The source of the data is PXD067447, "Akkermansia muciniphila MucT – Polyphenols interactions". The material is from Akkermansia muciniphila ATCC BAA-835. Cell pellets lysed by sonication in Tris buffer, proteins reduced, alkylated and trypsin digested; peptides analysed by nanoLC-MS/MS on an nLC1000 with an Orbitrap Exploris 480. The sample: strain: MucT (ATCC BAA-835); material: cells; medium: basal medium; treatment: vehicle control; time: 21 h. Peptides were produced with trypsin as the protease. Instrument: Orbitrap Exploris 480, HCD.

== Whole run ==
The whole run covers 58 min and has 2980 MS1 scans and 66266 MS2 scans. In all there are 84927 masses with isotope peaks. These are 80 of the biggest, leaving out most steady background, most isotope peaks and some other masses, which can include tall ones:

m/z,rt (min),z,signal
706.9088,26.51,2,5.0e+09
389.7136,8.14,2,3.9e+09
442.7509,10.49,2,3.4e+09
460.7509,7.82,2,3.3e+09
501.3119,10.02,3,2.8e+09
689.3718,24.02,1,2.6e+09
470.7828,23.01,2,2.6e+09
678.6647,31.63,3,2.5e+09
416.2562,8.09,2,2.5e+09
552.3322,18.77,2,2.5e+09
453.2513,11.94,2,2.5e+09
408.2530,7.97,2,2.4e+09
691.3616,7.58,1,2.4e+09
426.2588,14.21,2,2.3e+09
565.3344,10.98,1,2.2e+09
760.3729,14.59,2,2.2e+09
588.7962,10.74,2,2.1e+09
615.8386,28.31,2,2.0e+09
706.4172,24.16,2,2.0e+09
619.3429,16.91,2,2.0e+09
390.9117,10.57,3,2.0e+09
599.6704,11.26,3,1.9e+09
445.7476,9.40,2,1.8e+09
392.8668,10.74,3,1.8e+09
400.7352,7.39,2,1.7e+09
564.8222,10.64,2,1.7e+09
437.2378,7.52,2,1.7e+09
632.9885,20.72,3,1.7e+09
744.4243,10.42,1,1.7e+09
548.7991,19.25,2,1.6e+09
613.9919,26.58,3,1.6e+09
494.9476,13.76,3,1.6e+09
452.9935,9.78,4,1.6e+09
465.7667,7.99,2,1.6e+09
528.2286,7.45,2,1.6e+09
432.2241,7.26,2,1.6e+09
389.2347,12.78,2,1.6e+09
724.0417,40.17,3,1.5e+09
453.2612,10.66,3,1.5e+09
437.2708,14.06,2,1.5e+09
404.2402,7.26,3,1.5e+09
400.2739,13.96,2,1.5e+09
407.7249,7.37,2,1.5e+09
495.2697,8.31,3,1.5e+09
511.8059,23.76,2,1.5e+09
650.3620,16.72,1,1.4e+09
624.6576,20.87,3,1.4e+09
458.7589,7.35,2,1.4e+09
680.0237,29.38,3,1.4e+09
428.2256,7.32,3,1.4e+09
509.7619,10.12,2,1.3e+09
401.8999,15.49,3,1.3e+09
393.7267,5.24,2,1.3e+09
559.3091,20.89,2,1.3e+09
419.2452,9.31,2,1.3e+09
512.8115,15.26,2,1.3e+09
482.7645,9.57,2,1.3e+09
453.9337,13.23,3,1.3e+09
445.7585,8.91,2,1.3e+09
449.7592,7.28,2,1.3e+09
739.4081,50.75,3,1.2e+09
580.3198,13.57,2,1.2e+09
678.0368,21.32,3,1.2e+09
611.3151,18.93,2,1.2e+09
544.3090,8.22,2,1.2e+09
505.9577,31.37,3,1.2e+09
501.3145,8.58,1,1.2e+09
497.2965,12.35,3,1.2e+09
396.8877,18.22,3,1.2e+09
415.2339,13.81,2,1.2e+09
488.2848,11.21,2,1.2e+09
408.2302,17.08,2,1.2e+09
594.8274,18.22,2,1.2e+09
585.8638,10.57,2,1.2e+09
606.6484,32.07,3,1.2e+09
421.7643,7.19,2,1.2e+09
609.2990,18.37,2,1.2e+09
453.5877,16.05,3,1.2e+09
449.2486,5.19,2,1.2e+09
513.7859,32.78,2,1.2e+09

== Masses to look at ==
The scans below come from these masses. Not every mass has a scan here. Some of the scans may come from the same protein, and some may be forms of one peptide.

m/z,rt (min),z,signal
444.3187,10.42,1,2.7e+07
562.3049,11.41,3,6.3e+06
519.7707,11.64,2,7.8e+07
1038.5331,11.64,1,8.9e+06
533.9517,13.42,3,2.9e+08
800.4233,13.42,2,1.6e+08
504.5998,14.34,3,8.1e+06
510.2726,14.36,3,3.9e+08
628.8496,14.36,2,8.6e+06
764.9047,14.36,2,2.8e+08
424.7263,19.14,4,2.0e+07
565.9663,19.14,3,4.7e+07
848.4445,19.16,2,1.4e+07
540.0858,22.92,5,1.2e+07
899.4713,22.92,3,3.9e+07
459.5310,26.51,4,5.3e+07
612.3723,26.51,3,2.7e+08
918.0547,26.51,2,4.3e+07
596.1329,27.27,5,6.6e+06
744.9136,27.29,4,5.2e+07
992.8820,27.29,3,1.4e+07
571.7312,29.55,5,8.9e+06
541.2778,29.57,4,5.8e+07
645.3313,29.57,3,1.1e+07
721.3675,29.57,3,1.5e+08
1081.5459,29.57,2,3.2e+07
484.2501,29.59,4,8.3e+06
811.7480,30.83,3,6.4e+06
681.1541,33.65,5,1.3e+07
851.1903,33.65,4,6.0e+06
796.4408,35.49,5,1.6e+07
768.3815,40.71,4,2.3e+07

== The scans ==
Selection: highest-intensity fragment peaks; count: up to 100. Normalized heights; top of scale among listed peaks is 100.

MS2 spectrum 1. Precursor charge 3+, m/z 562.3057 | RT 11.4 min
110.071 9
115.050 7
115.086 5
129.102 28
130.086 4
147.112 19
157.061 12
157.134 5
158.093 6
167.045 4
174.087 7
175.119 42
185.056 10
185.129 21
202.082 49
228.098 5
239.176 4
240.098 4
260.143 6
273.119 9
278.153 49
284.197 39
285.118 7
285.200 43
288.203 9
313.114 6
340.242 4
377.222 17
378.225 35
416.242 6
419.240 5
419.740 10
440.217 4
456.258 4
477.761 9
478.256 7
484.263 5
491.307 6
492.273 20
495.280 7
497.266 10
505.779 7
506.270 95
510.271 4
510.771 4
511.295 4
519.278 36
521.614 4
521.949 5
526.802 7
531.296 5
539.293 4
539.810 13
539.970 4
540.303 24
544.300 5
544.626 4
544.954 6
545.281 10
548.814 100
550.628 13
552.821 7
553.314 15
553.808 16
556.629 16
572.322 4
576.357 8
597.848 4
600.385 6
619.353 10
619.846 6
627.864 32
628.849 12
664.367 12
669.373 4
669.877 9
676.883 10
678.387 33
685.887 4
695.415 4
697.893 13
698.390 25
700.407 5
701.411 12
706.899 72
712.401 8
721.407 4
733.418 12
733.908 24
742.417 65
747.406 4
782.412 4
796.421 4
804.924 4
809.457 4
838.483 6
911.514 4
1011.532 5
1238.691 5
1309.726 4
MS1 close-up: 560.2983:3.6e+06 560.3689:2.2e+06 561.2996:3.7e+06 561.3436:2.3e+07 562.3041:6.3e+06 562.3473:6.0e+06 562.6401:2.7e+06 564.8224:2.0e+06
Putative peptide: SNAGTCINQRPIVRR (90%)
Marked peaks: y12^2+ (706.899) | y13^2+ (742.417) | b2 (202.082) | y1 (175.119) | y11^2+ (678.387) | y10^2+ (627.864) | y12-NH3^2+ (698.390) | y13-NH3^2+ (733.908) | p-NH3^3+ (556.629) | y12-H2O^2+ (697.893) | y13-H2O^2+ (733.418) | b2-NH3 (185.056) | y10-NH3^2+ (619.353) | y11-NH3^2+ (669.877) | b3 (273.119) | y9^2+ (576.357) | a2 (174.087) | y13^3+ (495.280) | y1-NH3 (158.093) | b4-NH3 (313.114)

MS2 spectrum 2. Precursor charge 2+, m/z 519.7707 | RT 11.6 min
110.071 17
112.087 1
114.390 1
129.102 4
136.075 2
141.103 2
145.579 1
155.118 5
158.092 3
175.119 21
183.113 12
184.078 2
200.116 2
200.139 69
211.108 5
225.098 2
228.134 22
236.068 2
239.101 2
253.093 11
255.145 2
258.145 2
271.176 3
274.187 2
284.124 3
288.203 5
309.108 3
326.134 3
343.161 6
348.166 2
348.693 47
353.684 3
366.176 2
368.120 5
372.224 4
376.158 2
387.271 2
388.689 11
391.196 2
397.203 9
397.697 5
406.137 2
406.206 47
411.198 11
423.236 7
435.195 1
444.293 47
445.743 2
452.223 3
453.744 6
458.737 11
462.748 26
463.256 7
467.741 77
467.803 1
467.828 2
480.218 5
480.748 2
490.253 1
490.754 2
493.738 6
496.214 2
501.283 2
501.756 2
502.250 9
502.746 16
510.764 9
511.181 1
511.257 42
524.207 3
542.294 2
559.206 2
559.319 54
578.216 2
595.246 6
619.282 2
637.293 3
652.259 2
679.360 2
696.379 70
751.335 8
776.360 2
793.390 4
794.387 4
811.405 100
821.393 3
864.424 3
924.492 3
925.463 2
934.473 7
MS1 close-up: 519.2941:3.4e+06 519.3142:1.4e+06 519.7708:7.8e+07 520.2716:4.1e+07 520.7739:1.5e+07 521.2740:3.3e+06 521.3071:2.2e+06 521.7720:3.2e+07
Putative peptide: NLDHDGVIR (99%)
Marked peaks: y7 (811.405) | y6 (696.379) | a2 (200.139) | y5 (559.319) | y6^2+ (348.693) | y7^2+ (406.206) | y4 (444.293) | p-NH3^2+ (511.257) | y8^2+ (462.748) | b2 (228.134) | y1 (175.119) | imm. H (110.071) | internal-DH (253.093) | p-H2O^2+ (510.764) | y7-H2O^2+ (397.203) | b7 (751.335) | y8-H2O^2+ (453.744) | b3 (343.161) | b5 (595.246) | b2-NH3 (211.108) | internal-DHD (368.120) | y2 (288.203) | b4 (480.218) | y7-NH3^2+ (397.697) | y7-H2O (793.390) | y2-NH3 (271.176) | b3-NH3 (326.134) | y8 (924.492) | a4 (452.223) | y1-NH3 (158.092) | b8 (864.424) | internal-DH-CO (225.098) | b5-NH3 (578.216) | internal-LDH (366.176) | y5-NH3 (542.294) | y3 (387.271) | imm. R-NH3 (112.087)

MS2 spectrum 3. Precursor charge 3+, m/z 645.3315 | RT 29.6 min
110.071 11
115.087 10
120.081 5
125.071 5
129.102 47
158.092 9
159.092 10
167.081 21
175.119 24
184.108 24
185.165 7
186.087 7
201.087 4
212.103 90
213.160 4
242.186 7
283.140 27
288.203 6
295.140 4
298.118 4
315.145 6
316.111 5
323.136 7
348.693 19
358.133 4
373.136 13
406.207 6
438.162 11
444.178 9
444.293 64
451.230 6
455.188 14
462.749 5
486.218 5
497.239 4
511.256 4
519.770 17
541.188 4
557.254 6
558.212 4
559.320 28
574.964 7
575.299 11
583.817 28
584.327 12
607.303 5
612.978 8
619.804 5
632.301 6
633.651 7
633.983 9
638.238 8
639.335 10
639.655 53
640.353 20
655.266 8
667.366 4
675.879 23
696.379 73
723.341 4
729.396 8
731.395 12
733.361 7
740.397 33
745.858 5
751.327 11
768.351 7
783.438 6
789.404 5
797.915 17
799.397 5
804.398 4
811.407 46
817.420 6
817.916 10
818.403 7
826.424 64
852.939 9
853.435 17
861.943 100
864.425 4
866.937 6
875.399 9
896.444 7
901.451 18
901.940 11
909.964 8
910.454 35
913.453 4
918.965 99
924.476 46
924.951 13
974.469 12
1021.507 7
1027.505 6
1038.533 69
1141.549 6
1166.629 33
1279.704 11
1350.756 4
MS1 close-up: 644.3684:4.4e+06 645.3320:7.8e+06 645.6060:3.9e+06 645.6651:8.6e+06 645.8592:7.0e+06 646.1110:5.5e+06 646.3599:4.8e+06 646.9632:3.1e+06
Relative to scan 2, the neutral mass is about 895.45 Da heavier. Shared peaks include that scan's y2, y4, y5, y6, y6^2+, y7, y7^2+ and y8^2+.
Putative peptide: PNAGDEALKNLDHDGVIR (99%)
Marked peaks: y16^2+ (861.943) | y17^2+ (918.965) | b2 (212.103) | y6 (696.379) | y9 (1038.533) | y4 (444.293) | y15^2+ (826.424) | p-NH3^3+ (639.655) | y7 (811.407) | y17-NH3^2+ (910.454) | y10 (1166.629) | y13^2+ (740.397) | y10^2+ (583.817) | y5 (559.320) | b3 (283.140) | y1 (175.119) | a2 (184.108) | y12^2+ (675.879) | y6^2+ (348.693) | y14^2+ (797.915) | y9^2+ (519.770) | y16-NH3^2+ (853.435) | b5 (455.188) | internal-AGDE (373.136) | y13-H2O^2+ (731.395) | b5-NH3 (438.162) | y11 (1279.704) | y10-NH3^2+ (575.299) | imm. H (110.071) | b8-NH3 (751.327) | y15-NH3^2+ (817.916) | y16-H2O^2+ (852.939) | y1-NH3 (158.092) | b7 (655.266) | y17^3+ (612.978) | y17-H2O^2+ (909.964) | b7-NH3 (638.238) | internal-NA (186.087) | b9 (896.444) | internal-LK (242.186) | internal-VI-CO (185.165) | b8 (768.351) | y9-NH3 (1021.507) | y16^3+ (574.964) | b4-NH3 (323.136) | y15-H2O^2+ (817.420) | y2 (288.203) | y7^2+ (406.207) | y8^2+ (462.749) | y14-NH3^2+ (789.404) | b12^2+ (619.804) | internal-VI (213.160) | y12-NH3^2+ (667.366) | internal-EA (201.087) | internal-NAGD (358.133) | y12 (1350.756) | b10-NH3^2+ (497.239) | y9-NH3^2+ (511.256)

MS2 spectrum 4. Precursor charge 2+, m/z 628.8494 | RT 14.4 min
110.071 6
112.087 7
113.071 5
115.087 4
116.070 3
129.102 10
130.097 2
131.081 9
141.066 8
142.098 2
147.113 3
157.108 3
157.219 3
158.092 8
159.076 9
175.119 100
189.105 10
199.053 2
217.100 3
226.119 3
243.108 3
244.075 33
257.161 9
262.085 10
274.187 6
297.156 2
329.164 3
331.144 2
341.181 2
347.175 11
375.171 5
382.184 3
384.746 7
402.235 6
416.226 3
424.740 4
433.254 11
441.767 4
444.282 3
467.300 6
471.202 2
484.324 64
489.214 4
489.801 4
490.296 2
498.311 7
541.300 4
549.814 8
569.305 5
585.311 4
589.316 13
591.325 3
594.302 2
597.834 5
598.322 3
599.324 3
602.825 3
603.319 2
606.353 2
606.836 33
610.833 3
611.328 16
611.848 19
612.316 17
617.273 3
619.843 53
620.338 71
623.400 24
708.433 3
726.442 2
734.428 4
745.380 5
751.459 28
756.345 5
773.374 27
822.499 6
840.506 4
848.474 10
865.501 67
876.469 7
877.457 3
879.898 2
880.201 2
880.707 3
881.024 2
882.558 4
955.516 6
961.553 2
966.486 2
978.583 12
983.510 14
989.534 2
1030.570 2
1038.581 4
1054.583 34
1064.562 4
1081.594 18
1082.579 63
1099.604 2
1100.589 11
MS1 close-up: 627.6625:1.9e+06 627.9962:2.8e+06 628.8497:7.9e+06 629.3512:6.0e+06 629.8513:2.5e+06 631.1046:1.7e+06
Putative peptide: GTCINQRPIVR (99%)
Marked peaks: y1 (175.119) | p-NH3^2+ (620.338) | y7-NH3 (865.501) | y4 (484.324) | b10 (1082.579) | p-H2O^2+ (619.843) | a10 (1054.583) | b3-H2O (244.075) | y6-NH3 (751.459) | b7 (773.374) | y5-NH3 (623.400) | y9-NH3 (1081.594) | b9 (983.510) | y8-NH3 (978.583) | a4 (347.175) | y7-NH3^2+ (433.254) | b3 (262.085) | internal-CI-CO (189.105) | a2 (131.081) | b2 (159.076) | y2-NH3 (257.161) | b2-H2O (141.066) | y1-NH3 (158.092) | y9^2+ (549.814) | y6^2+ (384.746) | y8^2+ (498.311) | imm. R-NH3 (112.087) | y4-NH3 (467.300) | a9 (955.516) | y2 (274.187) | b4 (375.171) | a7 (745.380) | b7-NH3 (756.345) | y8-NH3^2+ (489.801) | y9-NH3^2+ (541.300) | y7^2+ (441.767) | b10-H2O (1064.562) | b5 (489.214) | y1-H2O (157.108) | internal-NQ (243.108) | b6 (617.273) | internal-CI (217.100) | internal-CIN (331.144) | b5-H2O (471.202) | b9-NH3 (966.486)

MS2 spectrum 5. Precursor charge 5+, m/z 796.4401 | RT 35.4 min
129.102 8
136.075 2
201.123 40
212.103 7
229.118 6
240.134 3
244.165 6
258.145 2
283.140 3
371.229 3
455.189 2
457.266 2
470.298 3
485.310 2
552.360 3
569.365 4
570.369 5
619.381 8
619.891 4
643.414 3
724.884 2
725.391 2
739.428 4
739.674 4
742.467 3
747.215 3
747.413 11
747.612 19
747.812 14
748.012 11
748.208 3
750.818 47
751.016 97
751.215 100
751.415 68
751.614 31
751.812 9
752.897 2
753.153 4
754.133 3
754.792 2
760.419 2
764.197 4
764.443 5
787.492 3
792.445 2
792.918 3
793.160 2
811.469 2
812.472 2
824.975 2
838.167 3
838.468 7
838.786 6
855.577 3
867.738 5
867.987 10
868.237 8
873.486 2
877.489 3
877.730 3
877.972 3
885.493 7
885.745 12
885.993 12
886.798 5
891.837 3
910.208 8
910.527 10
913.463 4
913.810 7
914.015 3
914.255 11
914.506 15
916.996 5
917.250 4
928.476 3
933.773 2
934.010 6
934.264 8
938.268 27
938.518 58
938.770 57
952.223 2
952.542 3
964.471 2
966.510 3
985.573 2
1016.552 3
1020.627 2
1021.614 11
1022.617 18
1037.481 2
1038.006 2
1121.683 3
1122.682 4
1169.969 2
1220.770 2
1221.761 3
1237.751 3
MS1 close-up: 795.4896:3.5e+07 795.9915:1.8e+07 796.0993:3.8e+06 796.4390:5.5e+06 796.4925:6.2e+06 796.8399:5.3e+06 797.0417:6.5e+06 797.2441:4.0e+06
Putative peptide: DIPNAGDEALKNLDHDGVIRIGAEVKPGDILVGKITPK (60%); or something unlisted (40%)
Marked peaks: y36^5+ iso2 (751.215) | y36^5+ iso1 (751.016) | y36^5+ iso3 (751.415) | y36^5+ (750.818) | a2 (201.123) | y1-H2O (129.102) | y12^2+ (619.381) | b2 (229.118) | y2 (244.165) | y5-NH3 (569.365) | y11-H2O (1122.682) | y22-H2O^2+ (1121.683) | y22^3+ (754.133) | y24^3+ (838.167) | y6 (643.414) | y12 (1237.751) | y8 (855.577) | y27^3+ (952.223)

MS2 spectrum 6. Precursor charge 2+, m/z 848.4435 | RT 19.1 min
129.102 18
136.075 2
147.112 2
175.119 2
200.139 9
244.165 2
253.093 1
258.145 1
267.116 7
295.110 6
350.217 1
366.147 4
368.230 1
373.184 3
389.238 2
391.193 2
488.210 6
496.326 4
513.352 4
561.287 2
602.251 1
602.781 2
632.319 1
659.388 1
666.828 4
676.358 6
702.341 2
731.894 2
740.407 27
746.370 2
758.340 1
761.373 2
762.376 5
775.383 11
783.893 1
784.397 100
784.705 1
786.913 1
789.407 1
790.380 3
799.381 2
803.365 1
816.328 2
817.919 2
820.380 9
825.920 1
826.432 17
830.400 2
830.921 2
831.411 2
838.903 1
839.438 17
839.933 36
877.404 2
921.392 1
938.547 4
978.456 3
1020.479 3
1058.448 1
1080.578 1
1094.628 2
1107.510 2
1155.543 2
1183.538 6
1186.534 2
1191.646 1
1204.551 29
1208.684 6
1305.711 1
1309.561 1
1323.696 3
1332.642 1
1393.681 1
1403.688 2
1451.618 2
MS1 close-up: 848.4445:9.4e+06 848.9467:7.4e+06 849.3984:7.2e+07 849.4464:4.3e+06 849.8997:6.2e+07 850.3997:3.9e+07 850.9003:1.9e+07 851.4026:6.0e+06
Putative peptide: TDRDNGVYVYPLRK (99%)
Marked peaks: p-NH3^2+ (839.933) | y12^2+ (740.407) | y1-H2O (129.102) | p-H2O^2+ (839.438) | b13^2+ (775.383) | b10 (1183.538) | b4 (488.210) | y10 (1208.684) | y4 (513.352) | y7 (938.547) | y4-NH3 (496.326) | b9 (1020.479) | y11 (1323.696) | b3 (373.184) | y12-NH3^2+ (731.894) | y1 (147.112) | y9 (1094.628) | imm. Y (136.075) | a10 (1155.543) | b7 (758.340) | y11-H2O (1305.711) | b5 (602.251) | y5-NH3 (659.388) | b8 (921.392) | b12 (1393.681) | y10-NH3 (1191.646) | y13-NH3^2+ (789.407)
Likely co-fragmented peptide: MYAKPETMNAGDLEK (2+), giving b2 (295.110) | b3 (366.147) | y3 (389.238) | y5 (561.287) | y7 (746.370) | y8 (877.404) | y9 (978.456) | y11 (1204.551) | b12 (1309.561) | y12 (1332.642) | y13 (1403.688)

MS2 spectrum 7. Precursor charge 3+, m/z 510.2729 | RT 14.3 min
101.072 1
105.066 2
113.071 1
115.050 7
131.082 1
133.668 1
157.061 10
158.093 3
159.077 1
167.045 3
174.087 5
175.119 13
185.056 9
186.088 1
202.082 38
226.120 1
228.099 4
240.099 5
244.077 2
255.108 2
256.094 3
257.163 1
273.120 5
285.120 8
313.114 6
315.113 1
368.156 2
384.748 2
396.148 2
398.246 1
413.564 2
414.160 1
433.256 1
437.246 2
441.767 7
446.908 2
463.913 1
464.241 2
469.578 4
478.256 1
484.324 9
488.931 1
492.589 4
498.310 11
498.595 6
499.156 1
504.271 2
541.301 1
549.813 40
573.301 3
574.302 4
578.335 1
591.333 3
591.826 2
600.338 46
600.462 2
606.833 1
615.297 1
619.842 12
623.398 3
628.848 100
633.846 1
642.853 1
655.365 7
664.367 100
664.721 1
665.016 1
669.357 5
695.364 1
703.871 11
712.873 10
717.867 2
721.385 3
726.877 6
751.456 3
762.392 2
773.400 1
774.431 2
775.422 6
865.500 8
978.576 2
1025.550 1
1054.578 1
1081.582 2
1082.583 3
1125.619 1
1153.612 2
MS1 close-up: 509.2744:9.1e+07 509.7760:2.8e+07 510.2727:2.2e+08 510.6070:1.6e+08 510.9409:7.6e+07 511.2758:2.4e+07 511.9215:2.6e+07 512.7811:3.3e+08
Compared with scan 1, the neutral mass is about 156.10 Da lighter. Shared peaks include that scan's b2, b3 and y1. Moved by the same mass, divided by the ion's charge: that scan's y9^2+ to 498.310 (y8^2+ here), y10^2+ to 549.813 (y9^2+ here), y11^2+ to 600.338 (y10^2+ here), y12^2+ to 628.848 (y11^2+ here), y13^2+ to 664.367 (y12^2+ here).
Putative peptide: SNAGTCINQRPIVR (99%)
Marked peaks: y12^2+ (664.367) | y11^2+ (628.848) | y10^2+ (600.338) | y9^2+ (549.813) | b2 (202.082) | y1 (175.119) | y11-H2O^2+ (619.842) | y8^2+ (498.310) | y13-NH3^2+ (712.873) | b2-NH3 (185.056) | y4 (484.324) | y7-NH3 (865.500) | y7^2+ (441.767) | y12-H2O^2+ (655.365) | b4-NH3 (313.114) | b3 (273.120) | a2 (174.087) | y5-NH3 (623.398) | b3-NH3 (256.094) | y13^2+ (721.385) | y10-H2O^2+ (591.333) | y1-NH3 (158.093) | y6-NH3 (751.456) | y6^2+ (384.748) | p-H2O^3+ (504.271) | y10-NH3^2+ (591.826) | y8-NH3 (978.576) | b3-H2O (255.108) | internal-GT-CO (131.082) | b5-NH3 (414.160) | y9-NH3^2+ (541.301) | y7-NH3^2+ (433.256) | imm. Q (101.072) | internal-GT (159.077) | internal-NA (186.088) | y2-NH3 (257.163)

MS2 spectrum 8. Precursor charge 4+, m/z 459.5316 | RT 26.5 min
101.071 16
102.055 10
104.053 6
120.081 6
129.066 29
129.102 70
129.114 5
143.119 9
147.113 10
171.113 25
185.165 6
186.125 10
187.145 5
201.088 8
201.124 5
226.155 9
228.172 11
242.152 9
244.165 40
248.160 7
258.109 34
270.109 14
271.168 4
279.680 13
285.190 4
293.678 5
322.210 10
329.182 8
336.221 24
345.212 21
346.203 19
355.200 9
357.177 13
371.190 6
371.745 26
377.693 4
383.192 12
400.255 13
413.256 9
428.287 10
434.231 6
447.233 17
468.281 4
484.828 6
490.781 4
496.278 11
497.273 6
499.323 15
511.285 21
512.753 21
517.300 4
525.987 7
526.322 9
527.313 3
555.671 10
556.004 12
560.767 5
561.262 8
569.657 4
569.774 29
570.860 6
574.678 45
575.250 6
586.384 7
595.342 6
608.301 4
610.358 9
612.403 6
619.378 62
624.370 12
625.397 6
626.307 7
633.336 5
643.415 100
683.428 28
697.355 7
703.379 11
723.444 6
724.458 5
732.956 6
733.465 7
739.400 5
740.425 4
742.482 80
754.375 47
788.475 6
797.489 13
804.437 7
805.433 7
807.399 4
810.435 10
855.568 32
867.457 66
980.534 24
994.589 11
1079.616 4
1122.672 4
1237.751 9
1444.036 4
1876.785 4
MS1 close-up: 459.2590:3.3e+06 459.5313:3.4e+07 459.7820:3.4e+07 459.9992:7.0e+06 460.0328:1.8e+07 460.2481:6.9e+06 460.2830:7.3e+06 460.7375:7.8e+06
Putative peptide: IGAEVKPGDILVGKITPK (99%)
Marked peaks: y6 (643.415) | y7 (742.482) | y1-H2O (129.102) | b9 (867.457) | y12^2+ (619.378) | y17^3+ (574.678) | y2 (244.165) | internal-GAE (258.109) | y8 (855.568) | internal-GA (129.066) | y13^2+ (683.428) | y7^2+ (371.745) | b2 (171.113) | b10 (980.534) | y3 (345.212) | internal-GA-CO (101.071) | internal-PGD (270.109) | internal-GAEV (357.177) | y15^2+ (797.489) | internal-GKIT (400.255) | y16^3+ iso1 (556.004) | internal-PGDI (383.192) | internal-VK (228.172) | internal-PGDIL (496.278) | y8^2+ (428.287) | y1 (147.113) | y16^3+ (555.671) | y6^2+ (322.210) | imm. E (102.055) | internal-GK (186.125) | y2-H2O (226.155) | y12^3+ (413.256) | b3 (242.152) | a2 (143.119) | y12 (1237.751) | internal-AE (201.088) | y14^2+ iso1 (733.465) | y6-H2O (625.397) | y9^2+ (484.828) | b4 (371.190) | y14^2+ (732.956) | b9^2+ (434.231) | y15-H2O^2+ (788.475) | internal-PGDILV (595.342) | y11^2+ (570.860) | b10^2+ (490.781) | y5-NH3^2+ (285.190)

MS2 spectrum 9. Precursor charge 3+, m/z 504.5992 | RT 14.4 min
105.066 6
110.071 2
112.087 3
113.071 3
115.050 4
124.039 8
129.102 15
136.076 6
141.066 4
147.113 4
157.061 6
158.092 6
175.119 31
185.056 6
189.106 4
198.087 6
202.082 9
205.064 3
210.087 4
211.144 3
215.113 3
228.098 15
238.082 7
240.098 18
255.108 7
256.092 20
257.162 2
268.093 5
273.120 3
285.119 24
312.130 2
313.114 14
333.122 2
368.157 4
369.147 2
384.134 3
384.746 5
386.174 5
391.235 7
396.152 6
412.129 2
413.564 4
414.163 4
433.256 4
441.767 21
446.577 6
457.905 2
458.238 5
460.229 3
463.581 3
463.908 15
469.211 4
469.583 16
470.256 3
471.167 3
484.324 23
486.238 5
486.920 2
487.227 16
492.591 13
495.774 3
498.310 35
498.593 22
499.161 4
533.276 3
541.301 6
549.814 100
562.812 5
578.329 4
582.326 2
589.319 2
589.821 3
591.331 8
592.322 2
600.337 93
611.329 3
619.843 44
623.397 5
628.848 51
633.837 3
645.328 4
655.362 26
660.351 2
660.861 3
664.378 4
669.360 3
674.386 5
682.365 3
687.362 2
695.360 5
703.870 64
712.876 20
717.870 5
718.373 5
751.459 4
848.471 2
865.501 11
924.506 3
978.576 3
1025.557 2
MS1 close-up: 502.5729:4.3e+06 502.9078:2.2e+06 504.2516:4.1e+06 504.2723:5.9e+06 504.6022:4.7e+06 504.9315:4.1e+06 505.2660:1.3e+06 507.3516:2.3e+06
Against scan 7, this peptide measures about 17.02 Da lighter. Recurring here: scan 7's y1, y4, y6^2+, y7^2+, y8^2+, y9^2+, y10^2+ and y11^2+. Shifted by that mass, divided by the ion's charge: scan 7's b2 to 185.056, b3 to 256.092, y13^2+ to 712.876.
Putative peptide: SN[-17.0265]AGTCINQRPIVR (70%); or something unlisted (30%)
Marked peaks: y9^2+ (549.814) | y10^2+ (600.337) | y13-H2O^2+ (703.870) | y11^2+ (628.848) | y11-H2O^2+ (619.843) | y8^2+ (498.310) | y1 (175.119) | y12-H2O^2+ (655.362) | a4 (285.119) | y4 (484.324) | p-H2O^3+ (498.593) | y7^2+ (441.767) | y13^2+ (712.876) | b3 (256.092) | a3 (228.098) | b4 (313.114) | y7-NH3 (865.501) | y10-H2O^2+ (591.331) | b3-H2O (238.082) | a2 (157.061) | b2 (185.056) | y1-NH3 (158.092) | y9-NH3^2+ (541.301) | b5-H2O (396.152) | y5-NH3 (623.397) | y6^2+ (384.746) | b6-H2O (499.161) | y6-NH3 (751.459) | b5 (414.163) | y7-NH3^2+ (433.256) | internal-TC (205.064) | imm. R-NH3 (112.087) | y8-NH3 (978.576) | internal-PI (211.144) | internal-AGTC (333.122) | y2-NH3 (257.162)

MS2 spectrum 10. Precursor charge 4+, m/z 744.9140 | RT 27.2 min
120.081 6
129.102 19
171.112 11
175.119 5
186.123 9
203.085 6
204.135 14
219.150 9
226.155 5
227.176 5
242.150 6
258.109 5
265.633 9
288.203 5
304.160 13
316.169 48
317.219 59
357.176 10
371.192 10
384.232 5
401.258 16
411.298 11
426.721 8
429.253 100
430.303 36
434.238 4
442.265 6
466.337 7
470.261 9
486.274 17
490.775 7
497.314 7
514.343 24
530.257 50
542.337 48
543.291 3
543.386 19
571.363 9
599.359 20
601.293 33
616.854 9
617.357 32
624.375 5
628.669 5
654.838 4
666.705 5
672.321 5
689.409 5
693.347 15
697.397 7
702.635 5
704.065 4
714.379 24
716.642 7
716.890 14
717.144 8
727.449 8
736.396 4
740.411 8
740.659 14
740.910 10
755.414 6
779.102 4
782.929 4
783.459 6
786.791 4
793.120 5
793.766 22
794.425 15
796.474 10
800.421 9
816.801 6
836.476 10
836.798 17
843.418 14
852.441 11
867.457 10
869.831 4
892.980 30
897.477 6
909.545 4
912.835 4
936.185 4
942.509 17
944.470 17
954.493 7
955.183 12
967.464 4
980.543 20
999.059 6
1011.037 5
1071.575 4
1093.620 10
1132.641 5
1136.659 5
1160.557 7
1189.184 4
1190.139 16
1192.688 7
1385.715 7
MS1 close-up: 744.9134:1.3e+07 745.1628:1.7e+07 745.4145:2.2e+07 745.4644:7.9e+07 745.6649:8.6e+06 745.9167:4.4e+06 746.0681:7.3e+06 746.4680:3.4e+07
Relative to scan 8, this peptide measures about 1141.53 Da heavier. The peaks in common include that scan's b2, b3, b4, b9, b9^2+, b10 and b10^2+. Shifted by that mass, divided by the ion's charge: that scan's y2 to 1385.715 (y12 here), y6^2+ to 892.980 (y16^2+ here), y7^2+ to 942.509 (y17^2+ here), y8^2+ to 999.059 (y18^2+ here), y12^2+ to 1190.139 (y22^2+ here).
Putative peptide: IGAEVKPGDILVGKITPKSETELAPEER (99%)
Marked peaks: y4 (530.257) | y5 (601.293) | y16^2+ (892.980) | y6 (714.379) | y22^3+ (793.766) | b10 (980.543) | y17^2+ (942.509) | y8 (944.470) | y22^2+ (1190.139) | y12^2+ (693.347) | p-NH3^4+ (740.659) | y27^4+ iso1 (716.890) | y7 (843.418) | y2 (304.160) | y27^3+ (955.183) | b2 (171.112) | b11 (1093.620) | b16^2+ (796.474) | b4 (371.192) | p-NH3^4+ iso1 (740.910) | internal-GAEV (357.176) | b9 (867.457) | y23^3+ (836.476) | b5 (470.261) | b13-NH3^2+ (616.854) | y14^2+ (800.421) | y4^2+ (265.633) | p-H2O^4+ (740.411) | y27^4+ iso2 (717.144) | b10^2+ (490.775) | y10 (1160.557) | y12 (1385.715) | y27^4+ (716.642) | b12 (1192.688) | a5 (442.265) | y18^2+ (999.059) | b3 (242.150) | y1 (175.119) | b14^2+ (689.409) | internal-GAE (258.109) | y17^3+ (628.669) | internal-PKSETE (672.321) | y26^3+ (936.185) | y19^3+ (704.065) | b9^2+ (434.238)

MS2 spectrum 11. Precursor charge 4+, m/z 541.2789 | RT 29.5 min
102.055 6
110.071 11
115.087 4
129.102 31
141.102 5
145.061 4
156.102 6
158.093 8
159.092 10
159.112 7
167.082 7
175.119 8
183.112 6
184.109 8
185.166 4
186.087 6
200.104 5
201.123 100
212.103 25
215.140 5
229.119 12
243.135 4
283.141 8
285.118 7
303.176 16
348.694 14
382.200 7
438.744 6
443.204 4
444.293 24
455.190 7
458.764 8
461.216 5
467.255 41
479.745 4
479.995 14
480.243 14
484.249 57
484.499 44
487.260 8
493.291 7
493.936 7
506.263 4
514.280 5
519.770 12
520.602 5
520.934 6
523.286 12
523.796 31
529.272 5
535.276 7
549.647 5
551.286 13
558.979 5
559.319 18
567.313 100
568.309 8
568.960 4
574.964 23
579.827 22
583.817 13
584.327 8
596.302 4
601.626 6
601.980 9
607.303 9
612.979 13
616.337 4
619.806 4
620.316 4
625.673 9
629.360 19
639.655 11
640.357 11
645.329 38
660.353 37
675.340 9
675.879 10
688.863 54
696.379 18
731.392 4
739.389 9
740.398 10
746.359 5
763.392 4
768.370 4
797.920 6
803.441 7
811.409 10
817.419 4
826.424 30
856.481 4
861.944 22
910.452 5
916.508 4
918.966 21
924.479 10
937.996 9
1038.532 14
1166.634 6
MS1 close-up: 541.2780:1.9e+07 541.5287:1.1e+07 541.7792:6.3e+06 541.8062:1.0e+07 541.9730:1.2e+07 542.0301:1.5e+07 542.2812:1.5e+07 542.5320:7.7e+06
Relative to scan 3, the neutral mass is about 228.11 Da heavier. The two peak together, so the shorter may have broken off the longer in the ion source. Recurring here: scan 3's y12^2+, y13^2+, y14^2+, y15^2+, y16^2+, y16^3+, y17^2+ and y17^3+.
Putative peptide: DIPNAGDEALKNLDHDGVIR (99%)
Marked peaks: a2 (201.123) | y18^4+ (484.249) | y18^4+ iso1 (484.499) | y18^3+ (645.329) | y15^2+ (826.424) | y4 (444.293) | y16^3+ (574.964) | y16^2+ (861.944) | y17^2+ (918.966) | y6 (696.379) | y5 (559.319) | y9 (1038.532) | y6^2+ (348.694) | y10^2+ (583.817) | y15^3+ (551.286) | y17^3+ (612.979) | y9^2+ (519.770) | b2 (229.119) | y11^2+ (640.357) | imm. H (110.071) | y7 (811.409) | y12^2+ (675.879) | y13^2+ (740.398) | y1 (175.119) | internal-PNA (283.141) | y1-NH3 (158.093) | y13^3+ (493.936) | internal-PNAGD (455.190) | y10 (1166.634) | y14^2+ (797.920) | imm. E (102.055) | y17-NH3^2+ (910.452) | y13-H2O^2+ (731.392) | y15-H2O^2+ (817.419) | b12^2+ (619.806)

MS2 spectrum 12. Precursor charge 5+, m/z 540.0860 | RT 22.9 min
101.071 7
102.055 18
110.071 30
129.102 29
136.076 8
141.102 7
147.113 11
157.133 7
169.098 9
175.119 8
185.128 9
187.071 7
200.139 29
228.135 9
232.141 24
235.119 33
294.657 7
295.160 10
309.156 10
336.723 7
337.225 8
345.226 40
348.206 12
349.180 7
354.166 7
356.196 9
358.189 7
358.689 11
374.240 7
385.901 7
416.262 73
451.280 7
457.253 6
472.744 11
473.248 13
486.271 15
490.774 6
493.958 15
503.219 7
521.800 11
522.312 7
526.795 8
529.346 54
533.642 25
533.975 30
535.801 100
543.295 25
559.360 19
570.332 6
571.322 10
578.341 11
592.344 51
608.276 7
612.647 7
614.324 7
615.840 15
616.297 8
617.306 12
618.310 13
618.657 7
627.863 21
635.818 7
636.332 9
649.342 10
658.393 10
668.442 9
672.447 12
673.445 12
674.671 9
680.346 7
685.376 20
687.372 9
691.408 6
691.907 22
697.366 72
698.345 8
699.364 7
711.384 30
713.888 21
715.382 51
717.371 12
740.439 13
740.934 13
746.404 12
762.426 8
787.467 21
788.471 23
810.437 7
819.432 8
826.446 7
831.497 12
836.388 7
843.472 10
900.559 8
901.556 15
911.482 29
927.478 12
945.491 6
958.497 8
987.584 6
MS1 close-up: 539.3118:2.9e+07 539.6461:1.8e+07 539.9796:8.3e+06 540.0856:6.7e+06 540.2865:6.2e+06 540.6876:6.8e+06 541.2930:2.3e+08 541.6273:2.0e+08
Putative peptide: RGDKIKTGDVLADGPNTDQGELALGR (99%)
Marked peaks: b10^2+ (535.801) | y4 (416.262) | y5 (529.346) | b11^2+ (592.344) | y3 (345.226) | y2 (232.141) | b12^2+ (627.863) | b14^2+ (713.888) | b13^2+ (685.376) | imm. E (102.055) | b9^2+ (486.271) | b18^2+ (927.478) | y6 (658.393) | y8 (843.472) | b16^2+ (819.432) | b10-H2O^2+ (526.795) | y1 (175.119) | b15^2+ (762.426) | y9 (958.497) | b20^3+ (680.346) | imm. Q (101.071) | b16-H2O^2+ (810.437) | y12^2+ (635.818) | b18^3+ (618.657) | y8-NH3 (826.446) | b5 (570.332) | b4 (457.253)
Likely co-fragmented peptide: HPHMIVLDLGKVQK (3+), giving y1 (147.113) | b2 (235.119) | y3 (374.240) | b4 (503.219) | y5 (559.360) | y7 (787.467) | y8 (900.559)

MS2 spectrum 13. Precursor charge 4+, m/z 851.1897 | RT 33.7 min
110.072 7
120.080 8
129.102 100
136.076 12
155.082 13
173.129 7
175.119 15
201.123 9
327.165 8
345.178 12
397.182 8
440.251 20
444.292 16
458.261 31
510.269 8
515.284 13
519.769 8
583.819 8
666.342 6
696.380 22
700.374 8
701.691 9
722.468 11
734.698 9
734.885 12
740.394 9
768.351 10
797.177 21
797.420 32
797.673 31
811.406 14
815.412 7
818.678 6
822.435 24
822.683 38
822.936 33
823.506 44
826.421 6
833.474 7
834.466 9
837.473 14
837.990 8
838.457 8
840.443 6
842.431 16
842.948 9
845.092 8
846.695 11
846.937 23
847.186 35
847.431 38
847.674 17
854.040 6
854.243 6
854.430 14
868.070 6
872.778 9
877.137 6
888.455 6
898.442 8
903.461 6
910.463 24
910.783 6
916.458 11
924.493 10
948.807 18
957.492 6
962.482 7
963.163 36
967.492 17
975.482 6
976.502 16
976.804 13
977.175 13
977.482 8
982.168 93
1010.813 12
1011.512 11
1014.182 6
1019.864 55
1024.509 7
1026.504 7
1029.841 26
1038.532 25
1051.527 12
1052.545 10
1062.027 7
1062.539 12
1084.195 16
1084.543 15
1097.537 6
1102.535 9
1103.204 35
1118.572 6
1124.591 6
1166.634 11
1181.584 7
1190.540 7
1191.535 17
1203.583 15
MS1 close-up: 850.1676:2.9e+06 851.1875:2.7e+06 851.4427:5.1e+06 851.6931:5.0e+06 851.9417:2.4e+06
Against scan 11, the neutral mass is about 1239.64 Da heavier. Shared peaks include scan 11's y6, y7, y9, y9^2+, y10, y10^2+, y13^2+ and y15^2+.
Putative peptide: DTKLGPEEITRDIPNAGDEALKNLDHDGVIR (99%)
Marked peaks: y27^3+ (982.168) | y28^3+ (1019.864) | y30^4+ iso1 (822.683) | p-NH3^4+ iso2 (847.431) | y26^3+ (963.163) | p-NH3^4+ iso1 (847.186) | y30^4+ iso2 (822.936) | b4 (458.261) | y9 (1038.532) | y17-NH3^2+ (910.463) | y30^4+ (822.435) | p-NH3^4+ (846.937) | y6 (696.380) | b4-H2O (440.251) | y18^2+ (967.492) | y4 (444.292) | y1 (175.119) | b10 (1084.543) | y7 (811.406) | b5 (515.284) | y29^3+ (1062.539) | b3 (345.178) | b13^2+ (734.885) | p-H2O^4+ (846.695) | y10 (1166.634) | y8 (924.493) | y13^2+ (740.394) | y10^2+ (583.819) | b3-H2O (327.165) | y9^2+ (519.769) | imm. H (110.072) | b20^2+ (1062.027) | b19^2+ (1026.504) | b21^2+ (1118.572) | b15^2+ (840.443) | y15^2+ (826.421)

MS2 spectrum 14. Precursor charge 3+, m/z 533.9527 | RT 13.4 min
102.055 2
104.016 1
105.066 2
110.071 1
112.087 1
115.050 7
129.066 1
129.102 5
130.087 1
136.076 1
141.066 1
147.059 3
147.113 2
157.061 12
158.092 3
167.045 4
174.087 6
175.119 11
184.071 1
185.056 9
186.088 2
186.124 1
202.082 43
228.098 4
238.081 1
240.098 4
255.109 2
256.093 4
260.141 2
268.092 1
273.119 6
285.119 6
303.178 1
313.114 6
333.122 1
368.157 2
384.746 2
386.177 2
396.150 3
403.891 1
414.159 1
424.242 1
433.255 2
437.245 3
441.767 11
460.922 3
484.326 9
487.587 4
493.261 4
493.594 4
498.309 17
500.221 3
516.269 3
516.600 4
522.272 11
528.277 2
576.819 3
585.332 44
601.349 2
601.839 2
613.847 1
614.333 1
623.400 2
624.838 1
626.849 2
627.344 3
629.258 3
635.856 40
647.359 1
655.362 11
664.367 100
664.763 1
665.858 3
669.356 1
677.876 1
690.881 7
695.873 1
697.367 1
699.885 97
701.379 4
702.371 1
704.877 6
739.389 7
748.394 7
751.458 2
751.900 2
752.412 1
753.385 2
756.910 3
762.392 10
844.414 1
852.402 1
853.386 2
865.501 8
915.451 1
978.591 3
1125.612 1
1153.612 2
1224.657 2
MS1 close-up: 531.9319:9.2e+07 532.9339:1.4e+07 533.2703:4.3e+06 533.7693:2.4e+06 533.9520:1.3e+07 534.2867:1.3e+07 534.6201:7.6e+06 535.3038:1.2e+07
Relative to scan 7, the neutral mass is about 71.04 Da heavier. Shared peaks include that scan's b2, b3, y1, y4, y6^2+, y7^2+ and y8^2+. Moved by the same mass, divided by the ion's charge: that scan's y9^2+ to 585.332, y10^2+ to 635.856, y11^2+ to 664.367, y12^2+ to 699.885, y13^2+ to 756.910.
Putative peptide: SNAGTC[+71.0371]INQRPIVR (90%)
Marked peaks: y11^2+ (664.367) | y12^2+ (699.885) | y9^2+ (585.332) | b2 (202.082) | y10^2+ (635.856) | y8^2+ (498.309) | y1 (175.119) | y11-H2O^2+ (655.362) | y7^2+ (441.767) | b2-NH3 (185.056) | y4 (484.326) | y7-NH3 (865.501) | y12-H2O^2+ (690.881) | y13-NH3^2+ (748.394) | b3 (273.119) | b4-NH3 (313.114) | a2 (174.087) | b3-NH3 (256.093) | y1-NH3 (158.092) | y13^2+ (756.910) | y10-NH3^2+ (627.344) | y8-NH3 (978.591) | y9-NH3^2+ (576.819) | p-NH3^3+ (528.277) | y6-NH3 (751.458) | y10-H2O^2+ (626.849) | y6^2+ (384.746) | internal-NA (186.088) | y5-NH3 (623.400) | b3-H2O (255.109) | y7-NH3^2+ (433.255) | b5-NH3 (414.159) | b2-H2O (184.071) | internal-AG (129.066) | internal-GTC[+71.0371] (333.122) | imm. R-NH3 (112.087)

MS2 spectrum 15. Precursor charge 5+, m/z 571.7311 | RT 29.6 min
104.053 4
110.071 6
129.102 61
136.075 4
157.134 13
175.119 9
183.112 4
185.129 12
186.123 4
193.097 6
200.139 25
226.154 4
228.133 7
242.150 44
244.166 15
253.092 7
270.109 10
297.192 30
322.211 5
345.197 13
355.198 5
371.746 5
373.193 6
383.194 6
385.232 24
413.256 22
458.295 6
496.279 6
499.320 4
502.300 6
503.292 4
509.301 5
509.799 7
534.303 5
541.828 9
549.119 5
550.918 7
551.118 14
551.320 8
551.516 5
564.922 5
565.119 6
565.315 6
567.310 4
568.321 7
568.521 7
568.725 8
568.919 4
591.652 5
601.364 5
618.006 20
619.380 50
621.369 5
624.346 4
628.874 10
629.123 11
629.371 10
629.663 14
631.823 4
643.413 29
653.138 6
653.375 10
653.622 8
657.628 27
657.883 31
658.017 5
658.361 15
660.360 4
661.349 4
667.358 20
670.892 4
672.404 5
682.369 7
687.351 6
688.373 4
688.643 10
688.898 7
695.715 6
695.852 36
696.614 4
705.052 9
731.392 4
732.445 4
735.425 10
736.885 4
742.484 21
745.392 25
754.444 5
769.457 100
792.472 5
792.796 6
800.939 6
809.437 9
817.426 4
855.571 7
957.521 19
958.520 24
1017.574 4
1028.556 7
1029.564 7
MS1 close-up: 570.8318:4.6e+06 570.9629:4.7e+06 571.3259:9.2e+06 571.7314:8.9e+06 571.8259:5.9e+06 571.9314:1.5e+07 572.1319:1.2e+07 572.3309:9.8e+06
Against scan 8, this peptide measures about 1019.52 Da heavier. Recurring here: that scan's y2, y6, y6^2+, y7, y7^2+, y8, y12^2+ and y12^3+.
Putative peptide: NLDHDGVIRIGAEVKPGDILVGKITPK (90%)
Marked peaks: y1-H2O (129.102) | y12^2+ (619.380) | internal-IGA (242.150) | b13^2+ (695.852) | y6 (643.413) | a2 (200.139) | b14^2+ (745.392) | y12^3+ (413.256) | y7 (742.484) | b19^3+ (667.358) | y2 (244.166) | b18^3+ (629.663) | internal-PGD (270.109) | b15^2+ (809.437) | b20^3+ (705.052) | p-NH3^5+ iso2 (568.725) | p-NH3^5+ iso1 (568.521) | y8 (855.571) | p-NH3^5+ (568.321) | b2 (228.133) | b13-NH3^2+ (687.351) | internal-PGDI (383.194) | y4 (458.295) | internal-PGDIL (496.279) | imm. H (110.071) | y7^2+ (371.746) | y23^3+ (792.472) | y6^2+ (322.211) | b14-NH3^2+ (736.885) | y2-H2O (226.154) | b10^2+ (567.310)

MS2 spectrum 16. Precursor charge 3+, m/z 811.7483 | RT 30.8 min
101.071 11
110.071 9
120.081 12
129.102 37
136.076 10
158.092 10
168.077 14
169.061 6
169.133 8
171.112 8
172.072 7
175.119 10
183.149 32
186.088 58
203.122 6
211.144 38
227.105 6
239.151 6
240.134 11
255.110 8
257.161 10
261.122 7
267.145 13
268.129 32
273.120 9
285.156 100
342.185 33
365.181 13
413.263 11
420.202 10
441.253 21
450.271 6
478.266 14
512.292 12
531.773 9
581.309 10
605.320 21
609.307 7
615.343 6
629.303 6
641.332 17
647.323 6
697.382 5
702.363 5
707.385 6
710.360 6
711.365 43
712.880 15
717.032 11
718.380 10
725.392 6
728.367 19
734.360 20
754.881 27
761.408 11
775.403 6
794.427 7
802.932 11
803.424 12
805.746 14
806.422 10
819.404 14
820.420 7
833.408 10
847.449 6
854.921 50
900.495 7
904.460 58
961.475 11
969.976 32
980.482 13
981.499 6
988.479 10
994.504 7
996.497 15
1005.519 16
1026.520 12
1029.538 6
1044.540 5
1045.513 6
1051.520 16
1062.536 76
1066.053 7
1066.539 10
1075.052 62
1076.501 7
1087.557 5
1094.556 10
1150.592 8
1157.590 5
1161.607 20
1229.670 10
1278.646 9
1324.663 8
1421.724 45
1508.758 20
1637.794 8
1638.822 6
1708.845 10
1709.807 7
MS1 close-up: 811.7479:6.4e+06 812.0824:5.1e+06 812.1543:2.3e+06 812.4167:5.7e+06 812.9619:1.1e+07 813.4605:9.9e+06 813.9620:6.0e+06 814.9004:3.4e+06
Putative peptide: QGVPLMVAESPYVGTGIEGKC[+71.0371]AR (90%)
Marked peaks: b3 (285.156) | y10 (1062.536) | y20^2+ (1075.052) | y8 (904.460) | b2 (186.088) | y16^2+ (854.921) | y13 (1421.724) | y13^2+ (711.365) | internal-PL (211.144) | internal-PLM (342.185) | b3-NH3 (268.129) | y18^2+ (969.976) | internal-PL-CO (183.149) | y14^2+ (754.881) | internal-VPLM (441.253) | y5 (605.320) | y14 (1508.758) | y6 (734.360) | y11 (1161.607) | internal-PLMVAE (641.332) | y9 (1005.519) | b5-NH3 (478.266) | y15^2+ (819.404) | b2-H2O (168.077) | p-H2O^3+ (805.746) | b4-NH3 (365.181) | b3-H2O (267.145) | internal-PLMVA (512.292) | y19^2+ (1026.520) | a1 (101.071) | y20^3+ (717.032) | a3 (257.161) | y3 (420.202) | y11^2+ (581.309) | a2 (158.092) | b21^2+ (1094.556) | y16 (1708.845) | y9-NH3 (988.479) | y20-NH3^2+ (1066.539) | imm. Y (136.076) | y1 (175.119) | y10^2+ (531.773) | y15 (1637.794) | y12 (1324.663) | internal-VA (171.112) | b10-H2O (994.504) | internal-PY (261.122) | b6-NH3 (609.307) | y10-NH3 (1045.513) | b7-H2O (707.385) | y7 (847.449) | b2-NH3 (169.061) | y13-H2O^2+ (702.363)

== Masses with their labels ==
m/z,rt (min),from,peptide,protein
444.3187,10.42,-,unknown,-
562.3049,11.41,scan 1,SNAGTCINQRPIVRR,rpoB
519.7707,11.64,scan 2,NLDHDGVIR,rpoB
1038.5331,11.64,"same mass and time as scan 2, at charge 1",NLDHDGVIR,rpoB
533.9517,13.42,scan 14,SNAGTC[+71.0371]INQRPIVR,rpoB
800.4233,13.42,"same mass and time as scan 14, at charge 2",SNAGTC[+71.0371]INQRPIVR,rpoB
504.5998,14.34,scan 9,SN[-17.0265]AGTCINQRPIVR (uncertain),"rpoB, if the peptide is right"
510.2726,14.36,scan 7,SNAGTCINQRPIVR,rpoB
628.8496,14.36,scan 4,GTCINQRPIVR,rpoB
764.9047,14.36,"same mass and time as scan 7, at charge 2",SNAGTCINQRPIVR,rpoB
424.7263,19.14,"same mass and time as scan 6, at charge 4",TDRDNGVYVYPLRK,rpoB
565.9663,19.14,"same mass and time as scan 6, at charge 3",TDRDNGVYVYPLRK,rpoB
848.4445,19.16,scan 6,TDRDNGVYVYPLRK,rpoB
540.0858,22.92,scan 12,RGDKIKTGDVLADGPNTDQGELALGR,rpoB
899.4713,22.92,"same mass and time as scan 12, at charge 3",RGDKIKTGDVLADGPNTDQGELALGR,rpoB
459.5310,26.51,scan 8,IGAEVKPGDILVGKITPK,rpoB
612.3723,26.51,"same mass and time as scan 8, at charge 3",IGAEVKPGDILVGKITPK,rpoB
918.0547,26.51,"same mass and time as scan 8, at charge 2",IGAEVKPGDILVGKITPK,rpoB
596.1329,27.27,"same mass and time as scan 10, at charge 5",IGAEVKPGDILVGKITPKSETELAPEER,rpoB
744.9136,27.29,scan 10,IGAEVKPGDILVGKITPKSETELAPEER,rpoB
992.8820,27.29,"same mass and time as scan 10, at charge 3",IGAEVKPGDILVGKITPKSETELAPEER,rpoB
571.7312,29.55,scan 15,NLDHDGVIRIGAEVKPGDILVGKITPK,rpoB
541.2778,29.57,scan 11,DIPNAGDEALKNLDHDGVIR,rpoB
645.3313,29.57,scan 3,PNAGDEALKNLDHDGVIR,rpoB
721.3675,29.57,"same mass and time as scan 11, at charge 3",DIPNAGDEALKNLDHDGVIR,rpoB
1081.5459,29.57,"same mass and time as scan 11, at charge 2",DIPNAGDEALKNLDHDGVIR,rpoB
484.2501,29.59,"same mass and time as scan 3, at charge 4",PNAGDEALKNLDHDGVIR,rpoB
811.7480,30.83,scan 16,QGVPLMVAESPYVGTGIEGKC[+71.0371]AR,rpoB
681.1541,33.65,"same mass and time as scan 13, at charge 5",DTKLGPEEITRDIPNAGDEALKNLDHDGVIR,rpoB
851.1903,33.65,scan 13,DTKLGPEEITRDIPNAGDEALKNLDHDGVIR,rpoB
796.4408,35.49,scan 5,DIPNAGDEALKNLDHDGVIRIGAEVKPGDILVGKITPK (uncertain),"rpoB, if the peptide is right"
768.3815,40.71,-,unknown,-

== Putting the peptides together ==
- Scans 1, 2, 3, 4, 6, 7, 8, 10, 11, 12, 13, 14, 15 and 16: 13 peptides of DNA-directed RNA polymerase subunit beta (rpoB, B2UQY2). These scans cover residues 622-644, 690-703, 707-746 and 790-848 of its 1312 residues. Scans 5 and 9 may belong here too.